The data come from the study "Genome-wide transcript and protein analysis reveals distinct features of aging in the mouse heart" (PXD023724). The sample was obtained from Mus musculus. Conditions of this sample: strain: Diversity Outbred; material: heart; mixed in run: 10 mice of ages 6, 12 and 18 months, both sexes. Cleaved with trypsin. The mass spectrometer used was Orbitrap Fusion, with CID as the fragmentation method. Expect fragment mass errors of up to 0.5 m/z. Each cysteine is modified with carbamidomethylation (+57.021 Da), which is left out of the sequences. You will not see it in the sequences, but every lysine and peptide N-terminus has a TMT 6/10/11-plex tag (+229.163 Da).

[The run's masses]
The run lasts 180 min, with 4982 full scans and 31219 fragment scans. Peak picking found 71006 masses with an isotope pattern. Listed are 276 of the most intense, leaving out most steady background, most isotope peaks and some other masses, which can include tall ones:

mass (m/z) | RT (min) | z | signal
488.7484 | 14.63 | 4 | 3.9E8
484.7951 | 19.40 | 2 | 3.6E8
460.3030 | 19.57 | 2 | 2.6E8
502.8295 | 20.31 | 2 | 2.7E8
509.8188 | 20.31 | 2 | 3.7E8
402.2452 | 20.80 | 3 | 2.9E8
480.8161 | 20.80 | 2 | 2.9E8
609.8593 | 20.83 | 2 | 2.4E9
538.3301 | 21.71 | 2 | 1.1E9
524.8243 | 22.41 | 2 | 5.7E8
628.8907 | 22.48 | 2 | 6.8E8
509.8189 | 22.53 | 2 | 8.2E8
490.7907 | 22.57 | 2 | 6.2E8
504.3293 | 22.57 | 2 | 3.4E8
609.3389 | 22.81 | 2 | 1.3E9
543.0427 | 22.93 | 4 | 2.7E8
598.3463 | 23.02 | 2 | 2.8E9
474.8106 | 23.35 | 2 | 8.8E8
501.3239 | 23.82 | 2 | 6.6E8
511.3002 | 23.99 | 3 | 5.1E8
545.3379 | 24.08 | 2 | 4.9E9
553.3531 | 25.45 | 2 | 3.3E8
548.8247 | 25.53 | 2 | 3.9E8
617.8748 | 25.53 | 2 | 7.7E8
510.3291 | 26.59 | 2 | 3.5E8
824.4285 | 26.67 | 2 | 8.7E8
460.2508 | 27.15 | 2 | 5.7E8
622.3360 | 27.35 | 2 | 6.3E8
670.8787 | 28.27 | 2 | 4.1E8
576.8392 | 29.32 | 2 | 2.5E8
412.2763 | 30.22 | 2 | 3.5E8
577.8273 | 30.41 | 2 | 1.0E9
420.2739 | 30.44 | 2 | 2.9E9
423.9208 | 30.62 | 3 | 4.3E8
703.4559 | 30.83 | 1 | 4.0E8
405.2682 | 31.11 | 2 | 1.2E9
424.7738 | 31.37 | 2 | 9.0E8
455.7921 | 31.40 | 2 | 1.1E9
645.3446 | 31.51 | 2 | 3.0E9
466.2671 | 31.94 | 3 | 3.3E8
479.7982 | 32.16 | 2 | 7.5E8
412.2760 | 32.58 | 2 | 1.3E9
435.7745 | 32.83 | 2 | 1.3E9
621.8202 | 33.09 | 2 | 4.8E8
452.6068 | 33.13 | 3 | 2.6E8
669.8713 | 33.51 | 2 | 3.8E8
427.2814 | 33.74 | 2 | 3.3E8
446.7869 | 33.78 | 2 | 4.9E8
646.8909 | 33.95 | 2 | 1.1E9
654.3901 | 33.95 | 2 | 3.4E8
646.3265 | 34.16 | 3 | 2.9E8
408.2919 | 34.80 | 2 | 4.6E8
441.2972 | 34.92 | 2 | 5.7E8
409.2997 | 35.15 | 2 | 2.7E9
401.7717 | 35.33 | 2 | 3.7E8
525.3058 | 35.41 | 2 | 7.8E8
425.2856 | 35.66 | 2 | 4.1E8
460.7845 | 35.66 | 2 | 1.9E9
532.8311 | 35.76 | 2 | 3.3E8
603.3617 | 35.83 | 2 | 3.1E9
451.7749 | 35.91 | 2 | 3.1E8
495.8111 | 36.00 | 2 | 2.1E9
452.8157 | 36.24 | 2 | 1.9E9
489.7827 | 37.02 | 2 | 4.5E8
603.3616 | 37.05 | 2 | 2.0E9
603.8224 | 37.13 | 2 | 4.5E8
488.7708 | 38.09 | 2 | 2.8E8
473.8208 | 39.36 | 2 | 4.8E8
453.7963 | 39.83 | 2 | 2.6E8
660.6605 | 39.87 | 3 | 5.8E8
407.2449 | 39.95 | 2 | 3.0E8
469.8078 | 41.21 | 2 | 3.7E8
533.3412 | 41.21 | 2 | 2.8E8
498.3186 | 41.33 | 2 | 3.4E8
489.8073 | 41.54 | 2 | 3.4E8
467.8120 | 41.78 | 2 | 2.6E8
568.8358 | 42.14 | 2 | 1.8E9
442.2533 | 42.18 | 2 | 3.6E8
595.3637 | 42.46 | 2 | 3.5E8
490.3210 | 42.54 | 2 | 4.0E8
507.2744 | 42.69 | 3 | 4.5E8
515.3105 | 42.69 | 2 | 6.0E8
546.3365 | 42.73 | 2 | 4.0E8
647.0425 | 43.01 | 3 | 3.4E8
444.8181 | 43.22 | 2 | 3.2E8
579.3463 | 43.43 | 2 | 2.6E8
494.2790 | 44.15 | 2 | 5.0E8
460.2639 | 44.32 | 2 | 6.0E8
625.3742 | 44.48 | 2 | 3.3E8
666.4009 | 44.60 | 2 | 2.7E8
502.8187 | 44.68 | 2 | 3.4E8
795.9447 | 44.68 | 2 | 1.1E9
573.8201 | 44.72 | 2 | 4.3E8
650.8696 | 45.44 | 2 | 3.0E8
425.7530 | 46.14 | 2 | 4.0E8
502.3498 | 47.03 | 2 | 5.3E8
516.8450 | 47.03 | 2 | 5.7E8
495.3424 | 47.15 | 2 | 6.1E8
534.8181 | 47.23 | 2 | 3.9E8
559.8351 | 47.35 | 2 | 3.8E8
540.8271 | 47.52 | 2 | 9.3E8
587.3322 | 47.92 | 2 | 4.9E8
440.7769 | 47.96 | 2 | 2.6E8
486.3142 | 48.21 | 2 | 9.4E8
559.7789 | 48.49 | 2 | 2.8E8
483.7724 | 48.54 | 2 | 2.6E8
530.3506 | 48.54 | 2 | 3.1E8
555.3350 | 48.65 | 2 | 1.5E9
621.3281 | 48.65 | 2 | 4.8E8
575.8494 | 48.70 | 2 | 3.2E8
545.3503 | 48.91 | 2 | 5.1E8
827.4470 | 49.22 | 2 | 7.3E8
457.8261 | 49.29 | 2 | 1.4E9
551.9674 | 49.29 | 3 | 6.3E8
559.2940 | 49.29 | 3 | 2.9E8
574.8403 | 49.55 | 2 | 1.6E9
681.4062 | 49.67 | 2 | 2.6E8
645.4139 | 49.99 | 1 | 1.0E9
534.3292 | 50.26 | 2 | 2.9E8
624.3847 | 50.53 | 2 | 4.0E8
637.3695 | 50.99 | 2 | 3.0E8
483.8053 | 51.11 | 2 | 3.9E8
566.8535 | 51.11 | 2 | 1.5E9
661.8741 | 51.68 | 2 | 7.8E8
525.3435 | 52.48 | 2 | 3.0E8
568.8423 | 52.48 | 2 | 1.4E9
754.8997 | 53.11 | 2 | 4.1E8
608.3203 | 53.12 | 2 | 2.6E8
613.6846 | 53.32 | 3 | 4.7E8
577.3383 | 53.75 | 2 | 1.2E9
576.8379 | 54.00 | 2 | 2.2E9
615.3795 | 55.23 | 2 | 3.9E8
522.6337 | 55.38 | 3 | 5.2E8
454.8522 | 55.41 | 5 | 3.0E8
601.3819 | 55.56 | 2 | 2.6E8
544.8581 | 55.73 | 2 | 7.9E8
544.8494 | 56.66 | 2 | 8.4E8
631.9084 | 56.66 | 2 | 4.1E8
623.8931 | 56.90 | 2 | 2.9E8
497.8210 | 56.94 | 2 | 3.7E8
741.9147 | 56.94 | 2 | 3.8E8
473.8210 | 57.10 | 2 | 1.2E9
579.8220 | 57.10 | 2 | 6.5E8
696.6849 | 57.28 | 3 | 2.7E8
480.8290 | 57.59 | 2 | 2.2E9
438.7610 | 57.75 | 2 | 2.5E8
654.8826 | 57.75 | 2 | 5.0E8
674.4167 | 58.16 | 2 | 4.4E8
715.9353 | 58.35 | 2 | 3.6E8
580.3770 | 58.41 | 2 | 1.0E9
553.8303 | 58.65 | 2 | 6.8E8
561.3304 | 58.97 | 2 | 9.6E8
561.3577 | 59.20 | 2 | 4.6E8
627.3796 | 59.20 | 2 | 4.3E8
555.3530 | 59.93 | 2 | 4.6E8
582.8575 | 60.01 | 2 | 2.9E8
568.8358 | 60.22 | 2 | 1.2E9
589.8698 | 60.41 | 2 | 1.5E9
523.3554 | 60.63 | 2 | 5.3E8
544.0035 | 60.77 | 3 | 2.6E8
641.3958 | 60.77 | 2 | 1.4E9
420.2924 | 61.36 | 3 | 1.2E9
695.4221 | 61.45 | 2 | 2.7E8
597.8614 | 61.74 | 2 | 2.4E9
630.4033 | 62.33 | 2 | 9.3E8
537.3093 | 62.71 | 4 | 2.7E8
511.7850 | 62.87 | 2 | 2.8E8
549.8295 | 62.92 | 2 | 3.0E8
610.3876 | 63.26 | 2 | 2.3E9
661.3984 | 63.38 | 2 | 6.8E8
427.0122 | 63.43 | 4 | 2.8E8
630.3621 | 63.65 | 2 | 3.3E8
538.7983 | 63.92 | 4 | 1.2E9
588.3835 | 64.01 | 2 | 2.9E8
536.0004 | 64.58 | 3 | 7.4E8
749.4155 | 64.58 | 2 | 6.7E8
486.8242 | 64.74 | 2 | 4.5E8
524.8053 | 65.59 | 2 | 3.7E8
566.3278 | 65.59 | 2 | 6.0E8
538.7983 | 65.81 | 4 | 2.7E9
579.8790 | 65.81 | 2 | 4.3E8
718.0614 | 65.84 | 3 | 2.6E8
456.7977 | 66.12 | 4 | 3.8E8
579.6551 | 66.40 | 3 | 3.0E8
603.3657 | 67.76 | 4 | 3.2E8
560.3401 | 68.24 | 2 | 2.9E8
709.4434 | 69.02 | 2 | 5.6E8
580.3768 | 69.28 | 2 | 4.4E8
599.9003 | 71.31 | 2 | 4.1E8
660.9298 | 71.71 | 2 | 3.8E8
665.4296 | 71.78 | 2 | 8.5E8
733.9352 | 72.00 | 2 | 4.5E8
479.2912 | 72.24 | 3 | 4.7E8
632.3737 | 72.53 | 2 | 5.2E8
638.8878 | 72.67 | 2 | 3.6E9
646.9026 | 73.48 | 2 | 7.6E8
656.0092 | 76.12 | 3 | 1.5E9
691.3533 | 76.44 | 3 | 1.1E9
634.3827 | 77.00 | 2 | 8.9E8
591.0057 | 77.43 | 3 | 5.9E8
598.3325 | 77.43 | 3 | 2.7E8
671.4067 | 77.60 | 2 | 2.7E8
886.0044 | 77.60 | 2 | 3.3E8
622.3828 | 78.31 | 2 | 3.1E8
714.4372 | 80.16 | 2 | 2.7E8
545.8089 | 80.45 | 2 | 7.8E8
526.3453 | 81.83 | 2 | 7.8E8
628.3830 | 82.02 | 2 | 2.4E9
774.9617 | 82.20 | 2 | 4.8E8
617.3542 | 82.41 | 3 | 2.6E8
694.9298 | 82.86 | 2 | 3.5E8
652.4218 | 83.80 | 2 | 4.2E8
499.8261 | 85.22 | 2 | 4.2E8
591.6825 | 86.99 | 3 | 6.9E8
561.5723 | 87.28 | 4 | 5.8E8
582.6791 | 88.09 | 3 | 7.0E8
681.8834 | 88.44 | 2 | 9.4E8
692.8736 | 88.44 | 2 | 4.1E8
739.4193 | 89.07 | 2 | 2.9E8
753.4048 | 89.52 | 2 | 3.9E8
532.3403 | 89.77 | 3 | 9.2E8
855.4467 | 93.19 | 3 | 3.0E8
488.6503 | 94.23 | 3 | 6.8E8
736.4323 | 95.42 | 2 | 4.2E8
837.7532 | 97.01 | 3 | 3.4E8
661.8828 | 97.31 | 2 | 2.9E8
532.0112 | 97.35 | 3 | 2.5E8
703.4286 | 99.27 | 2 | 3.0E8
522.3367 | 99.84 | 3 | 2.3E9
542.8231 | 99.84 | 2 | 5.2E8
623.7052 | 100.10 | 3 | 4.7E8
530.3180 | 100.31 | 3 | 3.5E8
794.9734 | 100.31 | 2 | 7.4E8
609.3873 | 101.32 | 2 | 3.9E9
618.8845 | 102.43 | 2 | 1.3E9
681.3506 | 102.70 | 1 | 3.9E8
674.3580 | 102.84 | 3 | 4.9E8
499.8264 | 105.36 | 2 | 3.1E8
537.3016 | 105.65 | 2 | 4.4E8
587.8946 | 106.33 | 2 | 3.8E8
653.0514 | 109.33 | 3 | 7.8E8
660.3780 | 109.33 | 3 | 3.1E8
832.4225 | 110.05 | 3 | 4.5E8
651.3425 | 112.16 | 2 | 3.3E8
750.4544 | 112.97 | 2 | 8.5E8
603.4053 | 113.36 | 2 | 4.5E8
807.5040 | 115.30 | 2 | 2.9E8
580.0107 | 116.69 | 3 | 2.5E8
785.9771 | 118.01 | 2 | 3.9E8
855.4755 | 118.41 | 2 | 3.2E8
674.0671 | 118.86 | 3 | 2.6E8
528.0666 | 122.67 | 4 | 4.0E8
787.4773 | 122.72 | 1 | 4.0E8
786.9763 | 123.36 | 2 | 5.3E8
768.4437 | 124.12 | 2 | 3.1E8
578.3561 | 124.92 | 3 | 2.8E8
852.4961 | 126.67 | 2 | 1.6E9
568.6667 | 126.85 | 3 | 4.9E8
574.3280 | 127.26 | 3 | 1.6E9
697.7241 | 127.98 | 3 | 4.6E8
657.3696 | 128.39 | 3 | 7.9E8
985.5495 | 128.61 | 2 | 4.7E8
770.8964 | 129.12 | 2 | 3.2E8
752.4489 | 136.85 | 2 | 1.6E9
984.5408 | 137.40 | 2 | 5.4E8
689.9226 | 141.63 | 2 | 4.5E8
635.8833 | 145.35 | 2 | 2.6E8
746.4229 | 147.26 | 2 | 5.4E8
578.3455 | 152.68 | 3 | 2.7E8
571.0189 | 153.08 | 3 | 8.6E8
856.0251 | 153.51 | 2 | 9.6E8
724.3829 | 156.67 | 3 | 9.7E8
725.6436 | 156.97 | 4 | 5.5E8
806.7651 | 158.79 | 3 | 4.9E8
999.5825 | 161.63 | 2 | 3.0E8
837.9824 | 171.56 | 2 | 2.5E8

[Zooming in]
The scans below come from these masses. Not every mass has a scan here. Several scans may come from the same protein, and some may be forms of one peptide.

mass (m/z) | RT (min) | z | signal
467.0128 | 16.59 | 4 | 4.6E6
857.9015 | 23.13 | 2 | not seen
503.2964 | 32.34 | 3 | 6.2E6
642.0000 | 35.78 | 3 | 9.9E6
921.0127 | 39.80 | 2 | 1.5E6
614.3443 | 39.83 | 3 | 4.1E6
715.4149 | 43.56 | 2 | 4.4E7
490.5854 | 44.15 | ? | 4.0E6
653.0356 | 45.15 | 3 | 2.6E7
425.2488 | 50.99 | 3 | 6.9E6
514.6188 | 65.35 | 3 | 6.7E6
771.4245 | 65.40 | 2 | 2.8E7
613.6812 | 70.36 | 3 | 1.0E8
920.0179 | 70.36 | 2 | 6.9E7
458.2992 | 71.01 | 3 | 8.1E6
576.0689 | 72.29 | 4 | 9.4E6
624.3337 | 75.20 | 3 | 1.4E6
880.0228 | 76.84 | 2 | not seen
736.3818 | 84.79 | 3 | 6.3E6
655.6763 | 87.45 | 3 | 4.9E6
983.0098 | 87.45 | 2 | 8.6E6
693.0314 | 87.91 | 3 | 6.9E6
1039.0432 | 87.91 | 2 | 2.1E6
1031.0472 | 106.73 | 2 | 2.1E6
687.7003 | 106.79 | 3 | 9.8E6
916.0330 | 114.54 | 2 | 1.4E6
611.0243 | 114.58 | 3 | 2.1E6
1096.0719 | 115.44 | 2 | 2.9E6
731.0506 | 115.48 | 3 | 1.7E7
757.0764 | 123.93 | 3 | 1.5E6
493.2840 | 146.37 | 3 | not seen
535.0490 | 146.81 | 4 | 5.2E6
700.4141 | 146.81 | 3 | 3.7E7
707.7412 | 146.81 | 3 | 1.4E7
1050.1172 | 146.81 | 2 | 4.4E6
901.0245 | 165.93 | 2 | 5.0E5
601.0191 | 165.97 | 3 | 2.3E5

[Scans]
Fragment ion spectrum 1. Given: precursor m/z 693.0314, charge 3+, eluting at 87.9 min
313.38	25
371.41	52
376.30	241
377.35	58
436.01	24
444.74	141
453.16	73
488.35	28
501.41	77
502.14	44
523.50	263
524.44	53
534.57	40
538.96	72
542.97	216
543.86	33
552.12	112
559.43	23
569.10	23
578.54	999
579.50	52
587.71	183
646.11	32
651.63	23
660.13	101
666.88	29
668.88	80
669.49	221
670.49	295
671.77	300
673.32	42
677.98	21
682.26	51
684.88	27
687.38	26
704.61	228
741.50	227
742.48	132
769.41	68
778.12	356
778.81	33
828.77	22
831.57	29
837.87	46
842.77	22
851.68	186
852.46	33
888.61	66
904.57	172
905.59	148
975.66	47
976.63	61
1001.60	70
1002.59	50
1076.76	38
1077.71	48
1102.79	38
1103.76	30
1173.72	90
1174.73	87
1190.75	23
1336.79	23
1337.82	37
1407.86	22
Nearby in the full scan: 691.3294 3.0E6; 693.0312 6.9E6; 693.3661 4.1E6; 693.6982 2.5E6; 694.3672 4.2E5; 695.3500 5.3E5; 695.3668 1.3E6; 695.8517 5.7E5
Marked peaks: 371.41 [y4^2], 376.30 [y1], 377.35 [y1 isotope], 444.74 [b7^2], 488.35 [y6^2], 501.41 [b8^2], 523.50 [y2], 524.44 [y2 isotope], 538.96 [y7^2], 542.97 [b9-H2O^2], 552.12 [b9^2], 559.43 [b3], 578.54 [b10-H2O^2], 587.71 [b10^2], 660.13 [b11-H2O^2], 668.88 [b11^2], 670.49 [y3], 704.61 [b12^2], 741.50 [y4], 742.48 [y4 isotope], 778.12 [b13^2], 851.68 [b14^2], 888.61 [b7], 904.57 [y5], 975.66 [y6], 1001.60 [b8], 1002.59 [b8 isotope], 1076.76 [y7], 1102.79 [b9], 1103.76 [b9 isotope], 1173.72 [b10], 1336.79 [b11], 1407.86 [b12]
Suggested sequence: NSQSGNALTAYAM(+15.99)FK (prob. 99%)
From: Protein FAM210A (Fam210a, Q8BGY7)

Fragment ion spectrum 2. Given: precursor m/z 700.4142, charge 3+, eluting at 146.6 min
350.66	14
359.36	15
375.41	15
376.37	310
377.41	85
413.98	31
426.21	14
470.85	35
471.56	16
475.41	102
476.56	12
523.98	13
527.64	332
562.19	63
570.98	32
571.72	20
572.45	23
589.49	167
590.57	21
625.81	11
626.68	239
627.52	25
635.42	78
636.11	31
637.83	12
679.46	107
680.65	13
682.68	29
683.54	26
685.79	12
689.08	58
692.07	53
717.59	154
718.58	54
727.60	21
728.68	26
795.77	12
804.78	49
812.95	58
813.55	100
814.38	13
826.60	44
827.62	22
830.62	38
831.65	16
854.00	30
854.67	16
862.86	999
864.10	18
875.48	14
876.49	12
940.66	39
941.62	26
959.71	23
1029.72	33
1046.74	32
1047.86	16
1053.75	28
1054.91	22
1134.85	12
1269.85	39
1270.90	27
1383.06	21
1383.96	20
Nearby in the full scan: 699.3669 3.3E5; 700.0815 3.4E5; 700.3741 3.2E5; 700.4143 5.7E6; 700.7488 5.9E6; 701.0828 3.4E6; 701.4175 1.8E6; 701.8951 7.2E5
Marked peaks: 376.37 [y1], 470.85 [b7^2], 475.41 [y2], 476.56 [y2 isotope], 527.64 [b8^2], 570.98 [b9^2], 572.45 [y3-NH3], 589.49 [y3], 590.57 [y3 isotope], 626.68 [b10-H2O^2], 635.42 [b10^2], 692.07 [b11^2], 717.59 [y4], 718.58 [y4 isotope], 812.95 [b13^2], 826.60 [b6], 827.62 [b6 isotope], 830.62 [y5], 831.65 [y5 isotope], 862.86 [b14^2], 940.66 [b7], 959.71 [y6], 1029.72 [y7-NH3], 1046.74 [y7], 1047.86 [y7 isotope], 1053.75 [b8], 1054.91 [b8 isotope], 1269.85 [b10], 1270.90 [b10 isotope]
Suggested sequence: FPGPVVNLSEIQNVK (prob. 99%)
From: Small muscular protein (Smpx, Q9DC77)

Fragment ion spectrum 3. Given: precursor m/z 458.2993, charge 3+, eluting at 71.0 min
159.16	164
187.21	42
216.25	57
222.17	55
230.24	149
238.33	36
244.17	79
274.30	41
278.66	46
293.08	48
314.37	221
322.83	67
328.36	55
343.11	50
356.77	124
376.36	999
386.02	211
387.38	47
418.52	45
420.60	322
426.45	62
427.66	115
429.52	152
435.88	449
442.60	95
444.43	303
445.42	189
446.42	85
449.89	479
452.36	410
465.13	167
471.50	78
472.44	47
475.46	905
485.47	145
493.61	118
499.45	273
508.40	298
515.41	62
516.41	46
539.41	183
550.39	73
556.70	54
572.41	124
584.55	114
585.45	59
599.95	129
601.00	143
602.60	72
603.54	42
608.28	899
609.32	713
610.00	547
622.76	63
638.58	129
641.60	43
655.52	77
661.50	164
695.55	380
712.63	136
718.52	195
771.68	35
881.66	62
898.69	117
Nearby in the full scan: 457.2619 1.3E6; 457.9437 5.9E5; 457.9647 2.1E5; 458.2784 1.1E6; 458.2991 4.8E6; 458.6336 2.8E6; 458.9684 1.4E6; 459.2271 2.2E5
Marked peaks: 159.16 [W immonium], 222.17 [b2^2], 238.33 [y2^2], 328.36 [b4^2], 356.77 [b5^2], 376.36 [y1], 449.89 [b6^2], 452.36 [p-H2O^3], 475.46 [y2], 499.45 [b7^2], 539.41 [b3-NH3], 655.52 [b4], 661.50 [y3], 712.63 [b5], 718.52 [y4], 898.69 [b6]
Suggested sequence: RGLVGWVK (prob. 99%)
From: Acylphosphatase-2 (Acyp2, P56375)

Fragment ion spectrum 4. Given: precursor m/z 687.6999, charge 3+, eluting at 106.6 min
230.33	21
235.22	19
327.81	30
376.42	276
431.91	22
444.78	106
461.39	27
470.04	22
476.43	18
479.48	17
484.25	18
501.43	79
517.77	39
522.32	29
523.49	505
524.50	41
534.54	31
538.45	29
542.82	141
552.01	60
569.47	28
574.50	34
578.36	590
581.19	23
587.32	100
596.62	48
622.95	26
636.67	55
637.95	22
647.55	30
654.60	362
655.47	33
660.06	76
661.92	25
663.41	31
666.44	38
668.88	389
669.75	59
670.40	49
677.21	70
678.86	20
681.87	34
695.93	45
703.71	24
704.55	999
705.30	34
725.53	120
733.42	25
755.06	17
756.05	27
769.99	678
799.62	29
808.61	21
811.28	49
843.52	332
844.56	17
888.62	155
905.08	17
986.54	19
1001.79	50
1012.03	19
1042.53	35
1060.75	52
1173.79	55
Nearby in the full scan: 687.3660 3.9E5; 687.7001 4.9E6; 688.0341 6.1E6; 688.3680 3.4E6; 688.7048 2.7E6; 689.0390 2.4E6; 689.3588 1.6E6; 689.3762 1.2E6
Relative to scan 1, this peptide measures about 15.99 Da lighter. Shared peaks include that scan's b8, b8^2, b9^2, b11^2, b12^2, y1 and y2. Shifted by that mass, divided by the ion's charge: scan 1's b13^2 to 769.99, b14^2 to 843.52, y3 to 654.60, y4 to 725.53, y7 to 1060.75.
Marked peaks: 327.81 [y3^2], 376.42 [y1], 444.78 [b7^2 or y5^2], 501.43 [b8^2], 523.49 [y2], 524.50 [y2 isotope], 542.82 [b9-H2O^2], 552.01 [b9^2], 587.32 [b10^2 or y8^2], 622.95 [y9^2], 654.60 [y3], 655.47 [y3 isotope], 668.88 [b11^2], 704.55 [b12^2], 725.53 [y4], 769.99 [b13^2], 799.62 [b6-H2O], 843.52 [b14^2], 888.62 [y5 or b7], 1001.79 [b8], 1060.75 [y7]
Suggested sequence: NSQSGNALTAYAMFK (prob. 99%)
From: Protein FAM210A (Fam210a, Q8BGY7)

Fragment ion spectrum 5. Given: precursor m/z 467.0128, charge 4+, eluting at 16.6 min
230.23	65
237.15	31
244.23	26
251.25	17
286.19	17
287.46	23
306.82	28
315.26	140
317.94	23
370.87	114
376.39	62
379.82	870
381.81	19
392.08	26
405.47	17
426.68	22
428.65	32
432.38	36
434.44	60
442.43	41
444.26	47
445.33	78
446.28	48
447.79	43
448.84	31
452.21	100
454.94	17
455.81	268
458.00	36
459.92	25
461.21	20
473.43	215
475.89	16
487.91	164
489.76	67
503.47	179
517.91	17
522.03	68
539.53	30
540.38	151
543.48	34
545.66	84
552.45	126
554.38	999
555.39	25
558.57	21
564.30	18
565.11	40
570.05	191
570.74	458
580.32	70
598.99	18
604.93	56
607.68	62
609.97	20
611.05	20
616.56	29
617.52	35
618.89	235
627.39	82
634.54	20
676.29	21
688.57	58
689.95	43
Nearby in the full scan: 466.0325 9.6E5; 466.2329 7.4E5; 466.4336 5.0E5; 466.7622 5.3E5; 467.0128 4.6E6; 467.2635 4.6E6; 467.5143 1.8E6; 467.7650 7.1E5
Marked peaks: 315.26 [y3^2], 376.39 [y1], 379.82 [y4^2], 473.43 [y2], 487.91 [y6^2], 552.45 [y7^2], 554.38 [b7^2], 618.89 [b8^2], 634.54 [b3]
Suggested sequence: TRFQESEERPK (prob. 99%)
From: Heat shock 70 kDa protein 4 (Hspa4, Q61316)

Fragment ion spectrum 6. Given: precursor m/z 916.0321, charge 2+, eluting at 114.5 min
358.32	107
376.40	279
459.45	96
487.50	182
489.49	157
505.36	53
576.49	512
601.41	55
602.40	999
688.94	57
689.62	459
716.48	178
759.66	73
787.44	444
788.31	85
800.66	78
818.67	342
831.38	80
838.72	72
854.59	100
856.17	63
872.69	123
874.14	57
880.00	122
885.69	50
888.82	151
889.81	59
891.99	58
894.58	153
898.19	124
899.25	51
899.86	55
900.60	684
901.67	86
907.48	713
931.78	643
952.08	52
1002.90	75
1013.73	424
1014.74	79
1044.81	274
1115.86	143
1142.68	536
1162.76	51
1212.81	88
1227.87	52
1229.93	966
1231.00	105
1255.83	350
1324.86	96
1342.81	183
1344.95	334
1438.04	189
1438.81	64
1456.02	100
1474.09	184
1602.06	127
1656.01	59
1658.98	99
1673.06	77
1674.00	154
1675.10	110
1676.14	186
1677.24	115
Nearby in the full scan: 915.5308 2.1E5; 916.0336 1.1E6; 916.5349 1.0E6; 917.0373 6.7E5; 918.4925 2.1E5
Marked peaks: 358.32 [b1], 376.40 [y1], 459.45 [a2], 487.50 [b2], 489.49 [y2], 576.49 [y3], 602.40 [b3], 689.62 [y4], 716.48 [b4], 759.66 [a5], 787.44 [b5], 788.31 [b5 isotope], 800.66 [y5-H2O], 818.67 [y5], 900.60 [b6], 901.67 [b6 isotope], 907.48 [p-H2O^2], 931.78 [y6], 1013.73 [b7], 1014.74 [b7 isotope], 1044.81 [y7], 1115.86 [y8], 1142.68 [b8], 1212.81 [y9-NH3], 1227.87 [a9], 1229.93 [y9], 1231.00 [y9 isotope], 1255.83 [b9], 1324.86 [b10-H2O], 1342.81 [b10], 1344.95 [y10], 1456.02 [b11], 1474.09 [y11]
Suggested sequence: QEDNAIIEISLK (prob. 99%)
From: Tetratricopeptide repeat protein 19, mitochondrial (Ttc19, Q8CC21)

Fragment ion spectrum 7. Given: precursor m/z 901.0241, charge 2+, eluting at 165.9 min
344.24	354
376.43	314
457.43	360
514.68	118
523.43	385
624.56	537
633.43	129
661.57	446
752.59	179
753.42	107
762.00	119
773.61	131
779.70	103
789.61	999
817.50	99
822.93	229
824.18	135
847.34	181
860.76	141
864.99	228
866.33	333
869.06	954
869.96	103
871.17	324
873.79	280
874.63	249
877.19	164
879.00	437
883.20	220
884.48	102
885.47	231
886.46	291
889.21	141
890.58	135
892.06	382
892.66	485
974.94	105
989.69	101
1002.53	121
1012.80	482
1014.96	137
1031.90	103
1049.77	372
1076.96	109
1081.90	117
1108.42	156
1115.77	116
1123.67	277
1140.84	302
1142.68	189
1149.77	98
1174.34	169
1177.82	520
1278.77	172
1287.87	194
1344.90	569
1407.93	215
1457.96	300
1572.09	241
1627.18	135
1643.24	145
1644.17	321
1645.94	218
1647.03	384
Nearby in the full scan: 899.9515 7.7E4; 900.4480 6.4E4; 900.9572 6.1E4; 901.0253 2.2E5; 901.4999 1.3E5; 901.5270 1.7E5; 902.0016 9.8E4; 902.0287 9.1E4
Marked peaks: 344.24 [b1], 376.43 [y1], 457.43 [b2], 523.43 [y2], 624.56 [y3], 661.57 [b4], 752.59 [y4], 753.42 [y4 isotope], 789.61 [b5], 892.06 [p-H2O^2], 1012.80 [y6], 1049.77 [b7], 1140.84 [y7], 1149.77 [a8], 1177.82 [b8], 1278.77 [b9], 1287.87 [y8], 1344.90 [y9], 1407.93 [b10-H2O], 1457.96 [y10]
Suggested sequence: NLGFQIFQTFK (prob. 99%)
From: Integrin alpha-IIb (Itga2b, Q9QUM0)

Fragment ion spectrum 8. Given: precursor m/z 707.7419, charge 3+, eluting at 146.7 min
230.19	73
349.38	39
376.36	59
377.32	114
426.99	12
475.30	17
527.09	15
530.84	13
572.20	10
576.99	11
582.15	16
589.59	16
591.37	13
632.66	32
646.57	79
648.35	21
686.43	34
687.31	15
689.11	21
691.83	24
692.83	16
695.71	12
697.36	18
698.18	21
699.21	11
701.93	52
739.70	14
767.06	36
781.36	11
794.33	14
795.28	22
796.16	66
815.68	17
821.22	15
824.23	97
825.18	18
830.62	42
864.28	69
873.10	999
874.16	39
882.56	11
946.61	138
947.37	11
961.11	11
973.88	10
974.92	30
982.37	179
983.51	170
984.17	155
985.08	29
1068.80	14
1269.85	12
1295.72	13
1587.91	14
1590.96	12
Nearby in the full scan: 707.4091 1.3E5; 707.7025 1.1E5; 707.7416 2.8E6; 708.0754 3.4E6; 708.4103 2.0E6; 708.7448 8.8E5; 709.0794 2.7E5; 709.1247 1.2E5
Marked peaks: no assignments
Suggested sequence: none found

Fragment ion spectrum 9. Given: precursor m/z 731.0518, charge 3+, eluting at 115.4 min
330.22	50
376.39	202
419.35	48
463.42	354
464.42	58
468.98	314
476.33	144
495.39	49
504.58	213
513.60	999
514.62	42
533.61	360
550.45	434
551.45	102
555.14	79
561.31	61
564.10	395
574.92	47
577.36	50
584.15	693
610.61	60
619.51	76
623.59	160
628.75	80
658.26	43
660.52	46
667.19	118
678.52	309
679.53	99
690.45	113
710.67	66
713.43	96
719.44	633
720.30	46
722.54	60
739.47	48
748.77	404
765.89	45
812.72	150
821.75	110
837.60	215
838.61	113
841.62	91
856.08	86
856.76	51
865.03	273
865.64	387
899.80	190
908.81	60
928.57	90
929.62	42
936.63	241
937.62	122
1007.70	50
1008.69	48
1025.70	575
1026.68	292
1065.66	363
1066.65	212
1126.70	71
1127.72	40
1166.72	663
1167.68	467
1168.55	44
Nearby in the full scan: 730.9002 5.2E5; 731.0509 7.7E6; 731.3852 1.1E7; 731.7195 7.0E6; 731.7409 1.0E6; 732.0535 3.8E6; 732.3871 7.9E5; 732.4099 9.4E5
Marked peaks: 376.39 [y1], 463.42 [y2], 464.42 [y2 isotope], 468.98 [b6^2], 504.58 [y7-H2O^2], 513.60 [y7^2], 533.61 [b7^2], 550.45 [y3], 551.45 [y3 isotope], 561.31 [b3], 564.10 [y8^2], 574.92 [b8-H2O^2], 584.15 [b8^2], 619.51 [y9-H2O^2], 623.59 [b9-H2O^2], 660.52 [y4-H2O], 667.19 [b10-H2O^2], 678.52 [y4], 679.53 [y4 isotope], 690.45 [b4], 748.77 [b11-H2O^2], 812.72 [b12-H2O^2], 821.75 [b12^2], 837.60 [b5], 838.61 [b5 isotope], 841.62 [y5], 856.08 [b13-H2O^2], 865.03 [b13^2], 899.80 [b14-H2O^2], 928.57 [y6], 929.62 [y6 isotope], 936.63 [b6], 937.62 [b6 isotope], 1025.70 [y7], 1026.68 [y7 isotope], 1065.66 [b7], 1066.65 [b7 isotope], 1126.70 [y8], 1127.72 [y8 isotope], 1166.72 [b8], 1167.68 [b8 isotope]
Suggested sequence: SMLEFVETPSYQSSK (prob. 99%)
From: Nebulette (Nebl, B7ZCI2)

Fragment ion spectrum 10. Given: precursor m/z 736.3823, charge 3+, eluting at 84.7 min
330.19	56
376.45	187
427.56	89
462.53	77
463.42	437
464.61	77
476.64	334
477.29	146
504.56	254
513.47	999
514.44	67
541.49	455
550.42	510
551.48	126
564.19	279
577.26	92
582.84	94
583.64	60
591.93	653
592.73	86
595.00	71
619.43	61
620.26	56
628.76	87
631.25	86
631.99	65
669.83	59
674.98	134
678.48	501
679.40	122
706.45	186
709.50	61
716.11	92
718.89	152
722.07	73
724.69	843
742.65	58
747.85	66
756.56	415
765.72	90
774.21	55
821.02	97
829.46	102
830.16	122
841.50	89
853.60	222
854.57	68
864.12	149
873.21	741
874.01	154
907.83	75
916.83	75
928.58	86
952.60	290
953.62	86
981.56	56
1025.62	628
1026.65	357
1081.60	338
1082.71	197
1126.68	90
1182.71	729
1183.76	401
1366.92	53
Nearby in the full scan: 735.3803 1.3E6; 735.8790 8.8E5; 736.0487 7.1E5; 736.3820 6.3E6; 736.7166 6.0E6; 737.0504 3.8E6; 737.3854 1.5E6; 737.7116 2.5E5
Compared with scan 9, this peptide measures about 15.99 Da heavier. The peaks in common include scan 9's y3, y4, y5, y6, y7, y7^2, y8 and y8^2. Shifted by that mass: that scan's b3 to 577.26, b4 to 706.45, b5 to 853.60, b6 to 952.60, b7 to 1081.60.
Marked peaks: 376.45 [y1], 463.42 [y2], 464.61 [y2 isotope], 504.56 [y7-H2O^2], 513.47 [y7^2], 541.49 [b7^2], 550.42 [y3], 551.48 [y3 isotope], 564.19 [y8^2], 577.26 [b3], 582.84 [b8-H2O^2], 591.93 [b8^2], 619.43 [y9-H2O^2], 628.76 [y9^2], 674.98 [b10-H2O^2], 678.48 [y4], 679.40 [y4 isotope], 706.45 [b4], 742.65 [y11-H2O^2], 756.56 [b11-H2O^2], 765.72 [b11^2], 829.46 [b12^2], 841.50 [y5], 853.60 [b5], 854.57 [b5 isotope], 873.21 [b13^2], 928.58 [y6], 952.60 [b6], 953.62 [b6 isotope], 1025.62 [y7], 1026.65 [y7 isotope], 1081.60 [b7], 1082.71 [b7 isotope], 1126.68 [y8], 1182.71 [b8], 1183.76 [b8 isotope], 1366.92 [b10]
Suggested sequence: SM(+15.99)LEFVETPSYQSSK (prob. 99%)
From: Nebulette (Nebl, B7ZCI2)

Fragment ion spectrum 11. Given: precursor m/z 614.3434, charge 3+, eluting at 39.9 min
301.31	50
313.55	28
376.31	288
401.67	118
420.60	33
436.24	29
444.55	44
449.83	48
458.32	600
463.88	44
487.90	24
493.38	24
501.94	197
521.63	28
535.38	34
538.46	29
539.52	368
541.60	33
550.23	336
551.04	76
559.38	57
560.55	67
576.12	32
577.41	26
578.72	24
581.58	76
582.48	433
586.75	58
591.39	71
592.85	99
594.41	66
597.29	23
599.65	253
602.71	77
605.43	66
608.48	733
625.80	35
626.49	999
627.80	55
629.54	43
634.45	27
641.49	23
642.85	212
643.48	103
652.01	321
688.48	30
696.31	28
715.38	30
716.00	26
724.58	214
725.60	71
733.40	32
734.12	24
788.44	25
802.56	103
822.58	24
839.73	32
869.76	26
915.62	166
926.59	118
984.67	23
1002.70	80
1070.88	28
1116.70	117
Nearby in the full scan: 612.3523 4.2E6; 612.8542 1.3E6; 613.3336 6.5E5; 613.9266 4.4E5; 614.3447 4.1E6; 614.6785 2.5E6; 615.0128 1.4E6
Marked peaks: 376.31 [y1], 458.32 [b6^2], 463.88 [y6^2], 501.94 [b7^2], 539.52 [y2], 550.23 [b8-H2O^2], 560.55 [b3], 577.41 [y8^2], 599.65 [b9-H2O^2], 626.49 [y3], 641.49 [y9^2], 642.85 [b10-H2O^2], 652.01 [b10^2], 688.48 [b4], 724.58 [b11-H2O^2], 802.56 [b5], 822.58 [y5-NH3], 839.73 [y5], 915.62 [b6], 926.59 [y6], 984.67 [b7-H2O], 1002.70 [b7], 1116.70 [b8]
Suggested sequence: TTQQNISNVSYK (prob. 99%)
From: Nebulette (Nebl, B7ZCI2)

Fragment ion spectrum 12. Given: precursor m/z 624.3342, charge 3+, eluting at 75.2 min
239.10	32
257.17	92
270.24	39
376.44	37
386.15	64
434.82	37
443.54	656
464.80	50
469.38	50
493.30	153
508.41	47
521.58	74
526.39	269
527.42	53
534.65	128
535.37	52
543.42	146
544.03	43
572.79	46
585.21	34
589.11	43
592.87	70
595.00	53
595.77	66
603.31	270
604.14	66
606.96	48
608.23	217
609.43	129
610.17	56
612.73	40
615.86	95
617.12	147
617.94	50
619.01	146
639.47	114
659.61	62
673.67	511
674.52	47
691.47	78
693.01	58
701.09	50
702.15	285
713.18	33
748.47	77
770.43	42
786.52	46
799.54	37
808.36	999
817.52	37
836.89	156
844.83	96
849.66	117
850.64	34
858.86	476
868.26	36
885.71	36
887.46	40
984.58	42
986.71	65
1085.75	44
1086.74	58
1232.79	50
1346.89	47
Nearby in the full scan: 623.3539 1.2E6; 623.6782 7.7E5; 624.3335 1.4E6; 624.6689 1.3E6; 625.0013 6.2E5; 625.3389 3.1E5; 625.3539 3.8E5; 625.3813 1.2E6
Marked peaks: 257.17 [y2], 443.54 [b6^2], 469.38 [y4], 508.41 [y5-H2O], 526.39 [y5], 527.42 [y5 isotope], 534.65 [b8-H2O^2], 543.42 [b8^2], 608.23 [b9-H2O^2], 615.86 [y11^2], 617.12 [b9^2], 639.47 [y6], 673.67 [b10^2], 702.15 [b11^2], 786.52 [y7], 808.36 [b13^2], 849.66 [b14-H2O^2], 858.86 [b14^2], 885.71 [b6], 887.46 [y8], 984.58 [b7], 986.71 [y9], 1085.75 [b8], 1232.79 [b9]
Suggested sequence: RLAAEDVTFIGPDTH (prob. 99%)
From: Propionyl-CoA carboxylase alpha chain, mitochondrial (Pcca, Q91ZA3)

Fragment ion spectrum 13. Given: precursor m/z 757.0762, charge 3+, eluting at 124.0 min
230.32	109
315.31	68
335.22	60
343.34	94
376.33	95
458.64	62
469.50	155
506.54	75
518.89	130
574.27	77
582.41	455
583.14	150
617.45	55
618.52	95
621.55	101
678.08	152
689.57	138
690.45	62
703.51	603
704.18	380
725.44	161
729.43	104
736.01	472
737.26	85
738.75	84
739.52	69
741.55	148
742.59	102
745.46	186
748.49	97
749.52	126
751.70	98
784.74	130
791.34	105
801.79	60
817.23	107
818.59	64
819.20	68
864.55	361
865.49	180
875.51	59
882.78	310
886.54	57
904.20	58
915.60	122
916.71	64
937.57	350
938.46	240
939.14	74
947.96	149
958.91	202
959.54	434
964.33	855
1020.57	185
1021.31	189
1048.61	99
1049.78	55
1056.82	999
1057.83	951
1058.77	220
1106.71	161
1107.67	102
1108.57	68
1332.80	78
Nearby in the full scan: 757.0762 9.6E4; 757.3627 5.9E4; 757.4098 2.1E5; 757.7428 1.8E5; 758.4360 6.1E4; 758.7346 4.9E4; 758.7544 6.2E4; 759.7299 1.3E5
Marked peaks: no assignments
Suggested sequence: unassigned

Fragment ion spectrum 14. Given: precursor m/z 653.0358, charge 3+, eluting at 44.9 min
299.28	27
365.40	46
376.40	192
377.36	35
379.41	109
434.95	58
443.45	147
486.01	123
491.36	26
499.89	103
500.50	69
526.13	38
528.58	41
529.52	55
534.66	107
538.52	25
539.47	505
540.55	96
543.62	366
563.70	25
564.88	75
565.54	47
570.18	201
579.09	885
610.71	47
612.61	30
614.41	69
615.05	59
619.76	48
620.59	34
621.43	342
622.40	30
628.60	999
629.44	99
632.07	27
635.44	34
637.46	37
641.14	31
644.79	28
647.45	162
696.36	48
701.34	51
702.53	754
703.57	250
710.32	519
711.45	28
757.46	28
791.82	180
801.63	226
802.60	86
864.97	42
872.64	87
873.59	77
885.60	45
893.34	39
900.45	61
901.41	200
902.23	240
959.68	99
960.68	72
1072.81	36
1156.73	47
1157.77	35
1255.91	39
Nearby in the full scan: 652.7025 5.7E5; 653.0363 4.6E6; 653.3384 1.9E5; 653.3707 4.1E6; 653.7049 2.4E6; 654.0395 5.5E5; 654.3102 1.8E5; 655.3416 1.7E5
Marked peaks: 376.40 [y1], 377.36 [y1 isotope], 379.41 [b4^2], 443.45 [b5^2], 499.89 [b6^2], 500.50 [b2], 534.66 [b7-H2O^2], 539.47 [y2], 540.55 [y2 isotope], 543.62 [b7^2], 570.18 [b8-H2O^2], 579.09 [b8^2], 628.60 [b9^2], 647.45 [p-H2O^3], 702.53 [y3], 703.57 [y3 isotope], 710.32 [b10^2], 757.46 [b4], 791.82 [b11^2], 801.63 [y4], 802.60 [y4 isotope], 872.64 [y5], 885.60 [b5], 959.68 [y6], 960.68 [y6 isotope], 1072.81 [y7], 1156.73 [b8], 1157.77 [b8 isotope], 1255.91 [b9]
Suggested sequence: RNQEQLSAVYYK (prob. 99%)
From: a variant or close relative of Nebulette (Nebl, B7ZCI2)

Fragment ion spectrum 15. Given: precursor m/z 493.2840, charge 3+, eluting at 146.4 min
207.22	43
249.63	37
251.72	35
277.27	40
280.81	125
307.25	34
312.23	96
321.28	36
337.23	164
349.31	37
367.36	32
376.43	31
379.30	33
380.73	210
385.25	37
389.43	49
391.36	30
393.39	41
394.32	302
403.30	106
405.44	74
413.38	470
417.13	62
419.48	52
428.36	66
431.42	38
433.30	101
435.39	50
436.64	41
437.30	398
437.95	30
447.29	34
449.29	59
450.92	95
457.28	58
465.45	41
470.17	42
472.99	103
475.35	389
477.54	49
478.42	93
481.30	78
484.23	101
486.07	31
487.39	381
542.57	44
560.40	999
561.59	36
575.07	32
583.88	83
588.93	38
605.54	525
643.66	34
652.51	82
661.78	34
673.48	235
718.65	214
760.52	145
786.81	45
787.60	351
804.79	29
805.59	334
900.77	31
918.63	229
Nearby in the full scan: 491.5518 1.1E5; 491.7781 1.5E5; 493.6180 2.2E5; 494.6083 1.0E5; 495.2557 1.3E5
Marked peaks: 207.22 [y3^2], 280.81 [y4^2], 312.23 [y2], 337.23 [y5^2], 349.31 [a1], 380.73 [y6^2], 394.32 [b5-H2O^2], 403.30 [b5^2], 413.38 [y3], 437.30 [y7^2], 450.92 [b6-H2O^2], 487.39 [p-H2O^3], 560.40 [y4], 561.59 [y4 isotope], 583.88 [b8^2], 605.54 [b3], 652.51 [b9^2], 673.48 [y5], 718.65 [b4], 760.52 [y6], 787.60 [b5-H2O], 805.59 [b5], 918.63 [b6]
Suggested sequence: FLDLSLFTHR (prob. 99%)
From: Monocarboxylate transporter 1 (Slc16a1, P53986)

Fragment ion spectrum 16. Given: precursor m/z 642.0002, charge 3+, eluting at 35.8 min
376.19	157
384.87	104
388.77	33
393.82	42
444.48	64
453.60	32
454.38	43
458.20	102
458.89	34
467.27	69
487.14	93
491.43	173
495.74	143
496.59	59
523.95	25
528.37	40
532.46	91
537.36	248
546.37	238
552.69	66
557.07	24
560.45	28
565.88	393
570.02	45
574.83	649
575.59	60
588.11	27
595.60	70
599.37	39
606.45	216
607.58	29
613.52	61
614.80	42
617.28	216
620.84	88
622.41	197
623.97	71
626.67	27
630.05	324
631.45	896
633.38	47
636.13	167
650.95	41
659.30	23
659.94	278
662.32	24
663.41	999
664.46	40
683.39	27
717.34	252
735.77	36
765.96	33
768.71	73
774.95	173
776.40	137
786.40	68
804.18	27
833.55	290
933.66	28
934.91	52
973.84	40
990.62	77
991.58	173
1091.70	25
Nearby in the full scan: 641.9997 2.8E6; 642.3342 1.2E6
Marked peaks: 376.19 [y1], 454.38 [b2], 458.20 [b7-H2O^2], 467.27 [b7^2], 491.43 [y2], 495.74 [b8^2], 537.36 [b9-H2O^2], 546.37 [b9^2], 565.88 [b10-H2O^2], 570.02 [y9^2], 574.83 [b10^2], 606.45 [y3], 607.58 [y3 isotope], 622.41 [b11-H2O^2], 631.45 [b11^2], 636.13 [p-H2O^3], 659.94 [b12^2], 663.41 [y4], 664.46 [y4 isotope], 717.34 [b13^2], 774.95 [b14^2], 776.40 [y5], 786.40 [b6], 833.55 [y6], 933.66 [b7], 990.62 [b8], 991.58 [y8], 1091.70 [b9]
Suggested sequence: SHSGSTFGTGLGDDK (prob. 99%)
From: Nebulette (Nebl, B7ZCI2)

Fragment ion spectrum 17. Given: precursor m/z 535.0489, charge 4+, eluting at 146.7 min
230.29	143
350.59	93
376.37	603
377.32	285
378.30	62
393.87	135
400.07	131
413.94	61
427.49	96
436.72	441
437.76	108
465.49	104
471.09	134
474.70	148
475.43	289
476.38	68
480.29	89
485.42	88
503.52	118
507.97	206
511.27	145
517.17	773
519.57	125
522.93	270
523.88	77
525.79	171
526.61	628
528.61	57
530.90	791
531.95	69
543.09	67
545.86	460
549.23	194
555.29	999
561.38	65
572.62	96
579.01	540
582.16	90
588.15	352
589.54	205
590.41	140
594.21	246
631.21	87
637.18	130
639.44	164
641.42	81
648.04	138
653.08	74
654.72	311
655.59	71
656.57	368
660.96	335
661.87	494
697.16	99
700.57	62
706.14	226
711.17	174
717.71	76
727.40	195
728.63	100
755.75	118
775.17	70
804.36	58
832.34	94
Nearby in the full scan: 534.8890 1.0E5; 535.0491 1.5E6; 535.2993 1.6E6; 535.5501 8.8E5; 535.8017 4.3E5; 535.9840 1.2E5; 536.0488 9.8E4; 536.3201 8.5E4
Against scan 2, the neutral mass is about 37.95 Da heavier. Shared peaks include scan 2's b7^2, y1, y2, y3 and y4. Moved by the same mass, divided by the ion's charge: that scan's b10^2 to 654.72, b11^2 to 711.17.
Marked peaks: 376.37 [y1], 471.09 [b7^2], 475.43 [y2], 476.38 [y2 isotope], 530.90 [p-H2O^4], 543.09 [y7^2], 589.54 [y3], 654.72 [b10^2], 656.57 [y9^2], 700.57 [y4-NH3], 706.14 [y10^2], 711.17 [b11^2], 717.71 [y4], 727.40 [b5], 755.75 [y11^2], 775.17 [b12^2], 804.36 [y12^2], 832.34 [b13^2 or y13^2]
Suggested sequence: FPGPVVNLSEIQNVK + a calcium ion in place of two protons (+37.947 Da) (site open) (prob. 90%)
From: Small muscular protein (Smpx, Q9DC77)

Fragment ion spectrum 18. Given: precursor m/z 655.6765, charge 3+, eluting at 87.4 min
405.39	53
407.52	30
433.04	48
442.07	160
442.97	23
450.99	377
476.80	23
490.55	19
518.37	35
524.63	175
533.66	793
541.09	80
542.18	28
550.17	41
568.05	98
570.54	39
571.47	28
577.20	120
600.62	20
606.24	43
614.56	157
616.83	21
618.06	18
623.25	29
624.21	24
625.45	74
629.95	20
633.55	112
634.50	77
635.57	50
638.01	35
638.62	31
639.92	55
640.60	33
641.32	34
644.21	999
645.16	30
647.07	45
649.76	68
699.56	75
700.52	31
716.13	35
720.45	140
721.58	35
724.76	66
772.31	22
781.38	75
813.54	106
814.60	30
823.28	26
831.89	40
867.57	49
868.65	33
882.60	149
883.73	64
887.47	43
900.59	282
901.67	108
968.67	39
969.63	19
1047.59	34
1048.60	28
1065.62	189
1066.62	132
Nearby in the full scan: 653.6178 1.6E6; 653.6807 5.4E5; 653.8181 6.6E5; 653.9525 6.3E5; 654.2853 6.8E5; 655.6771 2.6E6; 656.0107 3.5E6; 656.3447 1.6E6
Marked peaks: 405.39 [y3], 450.99 [b6^2], 518.37 [y4], 533.66 [y9^2], 568.05 [y10-H2O^2], 570.54 [b3], 577.20 [y10^2], 614.56 [b9-H2O^2], 633.55 [y5 or y11^2], 699.56 [b4], 700.52 [b4 isotope], 720.45 [y6], 721.58 [y6 isotope], 813.54 [b5], 814.60 [b5 isotope], 867.57 [y7], 868.65 [y7 isotope], 882.60 [b6-H2O], 883.73 [b6-H2O isotope], 900.59 [b6], 901.67 [b6 isotope], 968.67 [y8], 969.63 [y8 isotope], 1065.62 [y9], 1066.62 [y9 isotope]
Suggested sequence: VLQENSPTFSDLTER (prob. 99%)
From: Myopalladin (Mypn, Q5DTJ9)

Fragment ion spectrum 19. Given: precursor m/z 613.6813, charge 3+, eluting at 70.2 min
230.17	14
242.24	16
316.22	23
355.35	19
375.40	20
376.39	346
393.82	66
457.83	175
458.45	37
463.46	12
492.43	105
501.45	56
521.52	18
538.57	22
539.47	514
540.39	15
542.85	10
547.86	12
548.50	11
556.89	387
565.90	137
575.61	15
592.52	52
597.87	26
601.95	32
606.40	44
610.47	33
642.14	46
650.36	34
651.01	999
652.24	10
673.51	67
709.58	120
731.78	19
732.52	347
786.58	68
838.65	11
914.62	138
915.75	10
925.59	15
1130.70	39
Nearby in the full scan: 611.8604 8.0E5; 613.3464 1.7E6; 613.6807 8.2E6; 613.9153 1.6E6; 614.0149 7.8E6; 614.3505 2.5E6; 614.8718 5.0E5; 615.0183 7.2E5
Marked peaks: 376.39 [y1], 393.82 [b5^2], 457.83 [b6^2], 458.45 [b2], 492.43 [b7-H2O^2], 501.45 [b7^2], 539.47 [y2], 540.39 [y2 isotope], 556.89 [b8-H2O^2], 565.90 [b8^2], 592.52 [y3-H2O], 606.40 [b9-H2O^2], 610.47 [y3], 642.14 [b10-H2O^2], 651.01 [b10^2], 673.51 [b4], 709.58 [y4], 732.52 [b11^2], 786.58 [b5], 914.62 [b6], 915.75 [b6 isotope], 925.59 [y6], 1130.70 [b8]
Suggested sequence: EVSQLQSEVAYK (prob. 99%)
From: Nebulette (Nebl, B7ZCI2)

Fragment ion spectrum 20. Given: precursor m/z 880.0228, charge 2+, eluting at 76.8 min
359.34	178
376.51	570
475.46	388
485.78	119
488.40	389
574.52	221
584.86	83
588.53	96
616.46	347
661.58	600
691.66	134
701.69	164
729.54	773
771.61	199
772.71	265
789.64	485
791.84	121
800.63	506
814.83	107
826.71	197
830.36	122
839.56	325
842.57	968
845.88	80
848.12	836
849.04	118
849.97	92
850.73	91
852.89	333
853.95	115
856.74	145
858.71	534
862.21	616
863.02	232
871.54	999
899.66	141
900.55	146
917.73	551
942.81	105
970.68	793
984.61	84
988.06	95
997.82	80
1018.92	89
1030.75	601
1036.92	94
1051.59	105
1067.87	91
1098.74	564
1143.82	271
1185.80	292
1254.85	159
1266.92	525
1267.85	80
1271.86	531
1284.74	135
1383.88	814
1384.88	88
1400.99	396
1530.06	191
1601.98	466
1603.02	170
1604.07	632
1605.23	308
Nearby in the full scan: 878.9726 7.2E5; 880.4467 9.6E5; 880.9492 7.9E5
Marked peaks: 359.34 [b1], 376.51 [y1], 475.46 [y2], 488.40 [b2], 574.52 [y3], 588.53 [a3], 616.46 [b3], 661.58 [y4], 729.54 [b4], 771.61 [y5-H2O], 789.64 [y5], 842.57 [b5], 899.66 [y6-H2O], 917.73 [y6], 970.68 [b6], 1030.75 [y7], 1098.74 [b7], 1143.82 [y8], 1185.80 [b8], 1254.85 [y9-NH3], 1271.86 [y9], 1284.74 [b9], 1383.88 [b10], 1384.88 [b10 isotope], 1400.99 [y10]
Suggested sequence: EEQLLQQSVVK (prob. 99%)
From: Phosducin-like protein 3 (Pdcl3, Q8BVF2)

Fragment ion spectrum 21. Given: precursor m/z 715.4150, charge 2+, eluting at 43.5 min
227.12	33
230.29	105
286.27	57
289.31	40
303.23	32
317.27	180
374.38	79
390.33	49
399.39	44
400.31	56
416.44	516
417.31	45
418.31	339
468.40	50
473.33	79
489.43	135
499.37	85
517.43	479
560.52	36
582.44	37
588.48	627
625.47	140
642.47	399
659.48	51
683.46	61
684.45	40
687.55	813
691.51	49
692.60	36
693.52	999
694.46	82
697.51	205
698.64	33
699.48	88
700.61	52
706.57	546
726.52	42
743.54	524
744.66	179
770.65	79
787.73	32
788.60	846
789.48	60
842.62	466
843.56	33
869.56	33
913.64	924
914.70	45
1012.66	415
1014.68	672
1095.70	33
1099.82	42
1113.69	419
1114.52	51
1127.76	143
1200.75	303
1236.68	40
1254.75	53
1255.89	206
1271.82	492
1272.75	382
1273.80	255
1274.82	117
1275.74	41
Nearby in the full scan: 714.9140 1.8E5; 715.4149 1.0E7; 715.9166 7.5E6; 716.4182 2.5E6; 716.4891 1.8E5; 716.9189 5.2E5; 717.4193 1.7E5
Marked peaks: 286.27 [y2-NH3], 289.31 [a1], 303.23 [y2], 317.27 [b1], 390.33 [a2], 399.39 [y3-NH3], 400.31 [b2-H2O], 416.44 [y3], 417.31 [y3 isotope], 418.31 [b2], 489.43 [a3], 499.37 [b3-H2O], 517.43 [b3], 560.52 [a4], 588.48 [b4], 625.47 [y5-NH3], 642.47 [y5], 659.48 [a5], 687.55 [b5], 706.57 [p-H2O^2], 726.52 [y6-NH3], 743.54 [y6], 744.66 [y6 isotope], 770.65 [b6-H2O], 788.60 [b6], 789.48 [b6 isotope], 842.62 [y7], 843.56 [y7 isotope], 913.64 [y8], 914.70 [y8 isotope], 1012.66 [y9], 1014.68 [b8], 1095.70 [y10-H2O], 1099.82 [a9], 1113.69 [y10], 1114.52 [y10 isotope], 1127.76 [b9], 1255.89 [b10]
Suggested sequence: STVAVTPEIQR (prob. 99%)
From: Nebulette (Nebl, B7ZCI2)

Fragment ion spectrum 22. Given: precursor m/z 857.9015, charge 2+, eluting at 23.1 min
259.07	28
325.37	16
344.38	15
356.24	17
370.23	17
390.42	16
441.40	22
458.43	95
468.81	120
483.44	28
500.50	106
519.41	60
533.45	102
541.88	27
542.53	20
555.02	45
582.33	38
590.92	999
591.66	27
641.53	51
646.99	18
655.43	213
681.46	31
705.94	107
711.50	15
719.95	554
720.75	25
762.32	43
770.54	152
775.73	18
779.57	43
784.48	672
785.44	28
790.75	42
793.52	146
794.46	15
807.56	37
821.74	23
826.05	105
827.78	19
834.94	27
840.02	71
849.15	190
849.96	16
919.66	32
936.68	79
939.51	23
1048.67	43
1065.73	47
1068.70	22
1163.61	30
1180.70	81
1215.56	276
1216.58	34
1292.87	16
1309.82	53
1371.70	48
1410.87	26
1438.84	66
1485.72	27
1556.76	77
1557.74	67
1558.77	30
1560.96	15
Marked peaks: 344.38 [b1], 468.81 [b6^2], 483.44 [b2-NH3], 500.50 [b2], 533.45 [b7^2], 590.92 [b8^2], 655.43 [b9^2], 719.95 [b10^2], 784.48 [b11^2], 807.56 [b5], 849.15 [p-H2O^2], 919.66 [b6-NH3], 936.68 [b6], 1048.67 [b7-NH3], 1065.73 [b7], 1180.70 [b8], 1215.56 [y10], 1216.58 [y10 isotope], 1309.82 [b9], 1371.70 [y11], 1410.87 [a10], 1438.84 [b10]
Suggested sequence: NRPPLEEDEEEE (prob. 99%)
From: Integrin alpha-IIb (Itga2b, Q9QUM0)

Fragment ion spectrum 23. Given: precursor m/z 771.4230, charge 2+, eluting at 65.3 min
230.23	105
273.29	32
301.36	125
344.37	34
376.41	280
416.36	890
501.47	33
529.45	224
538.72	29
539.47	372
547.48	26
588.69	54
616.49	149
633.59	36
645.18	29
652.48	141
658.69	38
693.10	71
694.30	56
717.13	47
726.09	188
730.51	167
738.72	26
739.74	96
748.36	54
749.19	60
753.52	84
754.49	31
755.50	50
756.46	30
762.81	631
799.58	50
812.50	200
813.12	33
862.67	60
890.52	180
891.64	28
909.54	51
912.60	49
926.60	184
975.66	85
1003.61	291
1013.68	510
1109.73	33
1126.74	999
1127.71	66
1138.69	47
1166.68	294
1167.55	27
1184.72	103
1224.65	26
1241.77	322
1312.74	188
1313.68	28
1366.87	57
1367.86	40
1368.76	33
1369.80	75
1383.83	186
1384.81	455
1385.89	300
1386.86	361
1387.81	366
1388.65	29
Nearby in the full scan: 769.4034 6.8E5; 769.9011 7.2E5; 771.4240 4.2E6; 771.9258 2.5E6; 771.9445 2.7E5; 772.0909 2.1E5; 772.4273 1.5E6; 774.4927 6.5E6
Marked peaks: 273.29 [a1], 301.36 [b1], 376.41 [y1], 416.36 [b2], 501.47 [a3], 529.45 [b3], 539.47 [y2], 616.49 [b4], 652.48 [y3], 730.51 [b5], 762.81 [p-H2O^2], 812.50 [y4], 890.52 [b6], 891.64 [b6 isotope], 909.54 [y5-NH3], 926.60 [y5], 975.66 [a7], 1003.61 [b7], 1013.68 [y6], 1109.73 [y7-NH3], 1126.74 [y7], 1127.71 [y7 isotope], 1138.69 [a8], 1166.68 [b8], 1167.55 [b8 isotope], 1224.65 [y8-NH3], 1241.77 [y8]
Suggested sequence: ADLSNCLYK (prob. 99%)
From: Nebulette (Nebl, B7ZCI2)

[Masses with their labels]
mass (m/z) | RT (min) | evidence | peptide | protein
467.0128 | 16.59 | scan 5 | TRFQESEERPK | Hspa4
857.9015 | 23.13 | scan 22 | NRPPLEEDEEEE | Itga2b
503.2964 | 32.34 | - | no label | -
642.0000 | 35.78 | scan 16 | SHSGSTFGTGLGDDK | Nebl
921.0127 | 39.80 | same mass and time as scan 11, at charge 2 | TTQQNISNVSYK | Nebl
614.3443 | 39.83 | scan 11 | TTQQNISNVSYK | Nebl
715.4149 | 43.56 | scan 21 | STVAVTPEIQR | Nebl
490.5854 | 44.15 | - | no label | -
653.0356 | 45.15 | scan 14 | RNQEQLSAVYYK | a variant or close relative of Nebl
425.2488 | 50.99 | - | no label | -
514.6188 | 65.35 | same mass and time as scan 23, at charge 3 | ADLSNCLYK | Nebl
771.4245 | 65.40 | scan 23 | ADLSNCLYK | Nebl
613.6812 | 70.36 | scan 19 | EVSQLQSEVAYK | Nebl
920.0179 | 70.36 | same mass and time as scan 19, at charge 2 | EVSQLQSEVAYK | Nebl
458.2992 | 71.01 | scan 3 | RGLVGWVK | Acyp2
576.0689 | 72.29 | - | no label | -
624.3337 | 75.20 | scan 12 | RLAAEDVTFIGPDTH | Pcca
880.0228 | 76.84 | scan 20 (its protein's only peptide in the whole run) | EEQLLQQSVVK | Pdcl3 (rests on one peptide)
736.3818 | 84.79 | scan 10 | SM(+15.99)LEFVETPSYQSSK | Nebl
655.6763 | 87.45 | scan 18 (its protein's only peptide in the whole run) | VLQENSPTFSDLTER | Mypn (rests on one peptide)
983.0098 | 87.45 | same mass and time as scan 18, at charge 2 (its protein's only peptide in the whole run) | VLQENSPTFSDLTER | Mypn (rests on one peptide)
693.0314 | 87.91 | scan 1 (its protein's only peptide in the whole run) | NSQSGNALTAYAM(+15.99)FK | Fam210a (rests on one peptide)
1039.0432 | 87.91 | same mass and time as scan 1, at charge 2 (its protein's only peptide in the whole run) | NSQSGNALTAYAM(+15.99)FK | Fam210a (rests on one peptide)
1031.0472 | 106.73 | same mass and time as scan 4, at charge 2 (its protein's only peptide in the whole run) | NSQSGNALTAYAMFK | Fam210a (rests on one peptide)
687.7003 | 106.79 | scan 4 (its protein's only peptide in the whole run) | NSQSGNALTAYAMFK | Fam210a (rests on one peptide)
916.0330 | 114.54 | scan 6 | QEDNAIIEISLK | Ttc19
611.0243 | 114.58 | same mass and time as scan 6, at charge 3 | QEDNAIIEISLK | Ttc19
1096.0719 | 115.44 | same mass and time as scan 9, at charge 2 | SMLEFVETPSYQSSK | Nebl
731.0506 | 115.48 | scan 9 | SMLEFVETPSYQSSK | Nebl
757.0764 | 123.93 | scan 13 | no label | -
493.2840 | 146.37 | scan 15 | FLDLSLFTHR | Slc16a1
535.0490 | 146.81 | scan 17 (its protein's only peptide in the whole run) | FPGPVVNLSEIQNVK, carrying a calcium ion in place of two protons (+37.947 Da) at an undetermined site | Smpx (rests on one peptide)
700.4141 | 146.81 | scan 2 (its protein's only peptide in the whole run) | FPGPVVNLSEIQNVK | Smpx (rests on one peptide)
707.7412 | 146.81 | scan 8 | no label | -
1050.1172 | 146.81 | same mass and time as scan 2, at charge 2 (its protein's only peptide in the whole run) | FPGPVVNLSEIQNVK | Smpx (rests on one peptide)
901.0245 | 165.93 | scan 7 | NLGFQIFQTFK | Itga2b
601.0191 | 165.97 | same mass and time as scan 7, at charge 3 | NLGFQIFQTFK | Itga2b

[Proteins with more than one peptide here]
- Scans 7 and 22: 2 peptides of Integrin alpha-IIb (Itga2b, Q9QUM0). These scans cover residues 109-119 and 1022-1033 of its 1033 residues.
- Scans 9, 10, 11, 14, 16, 19, 21 and 23: 7 peptides of Nebulette (Nebl, B7ZCI2) or of its close relatives.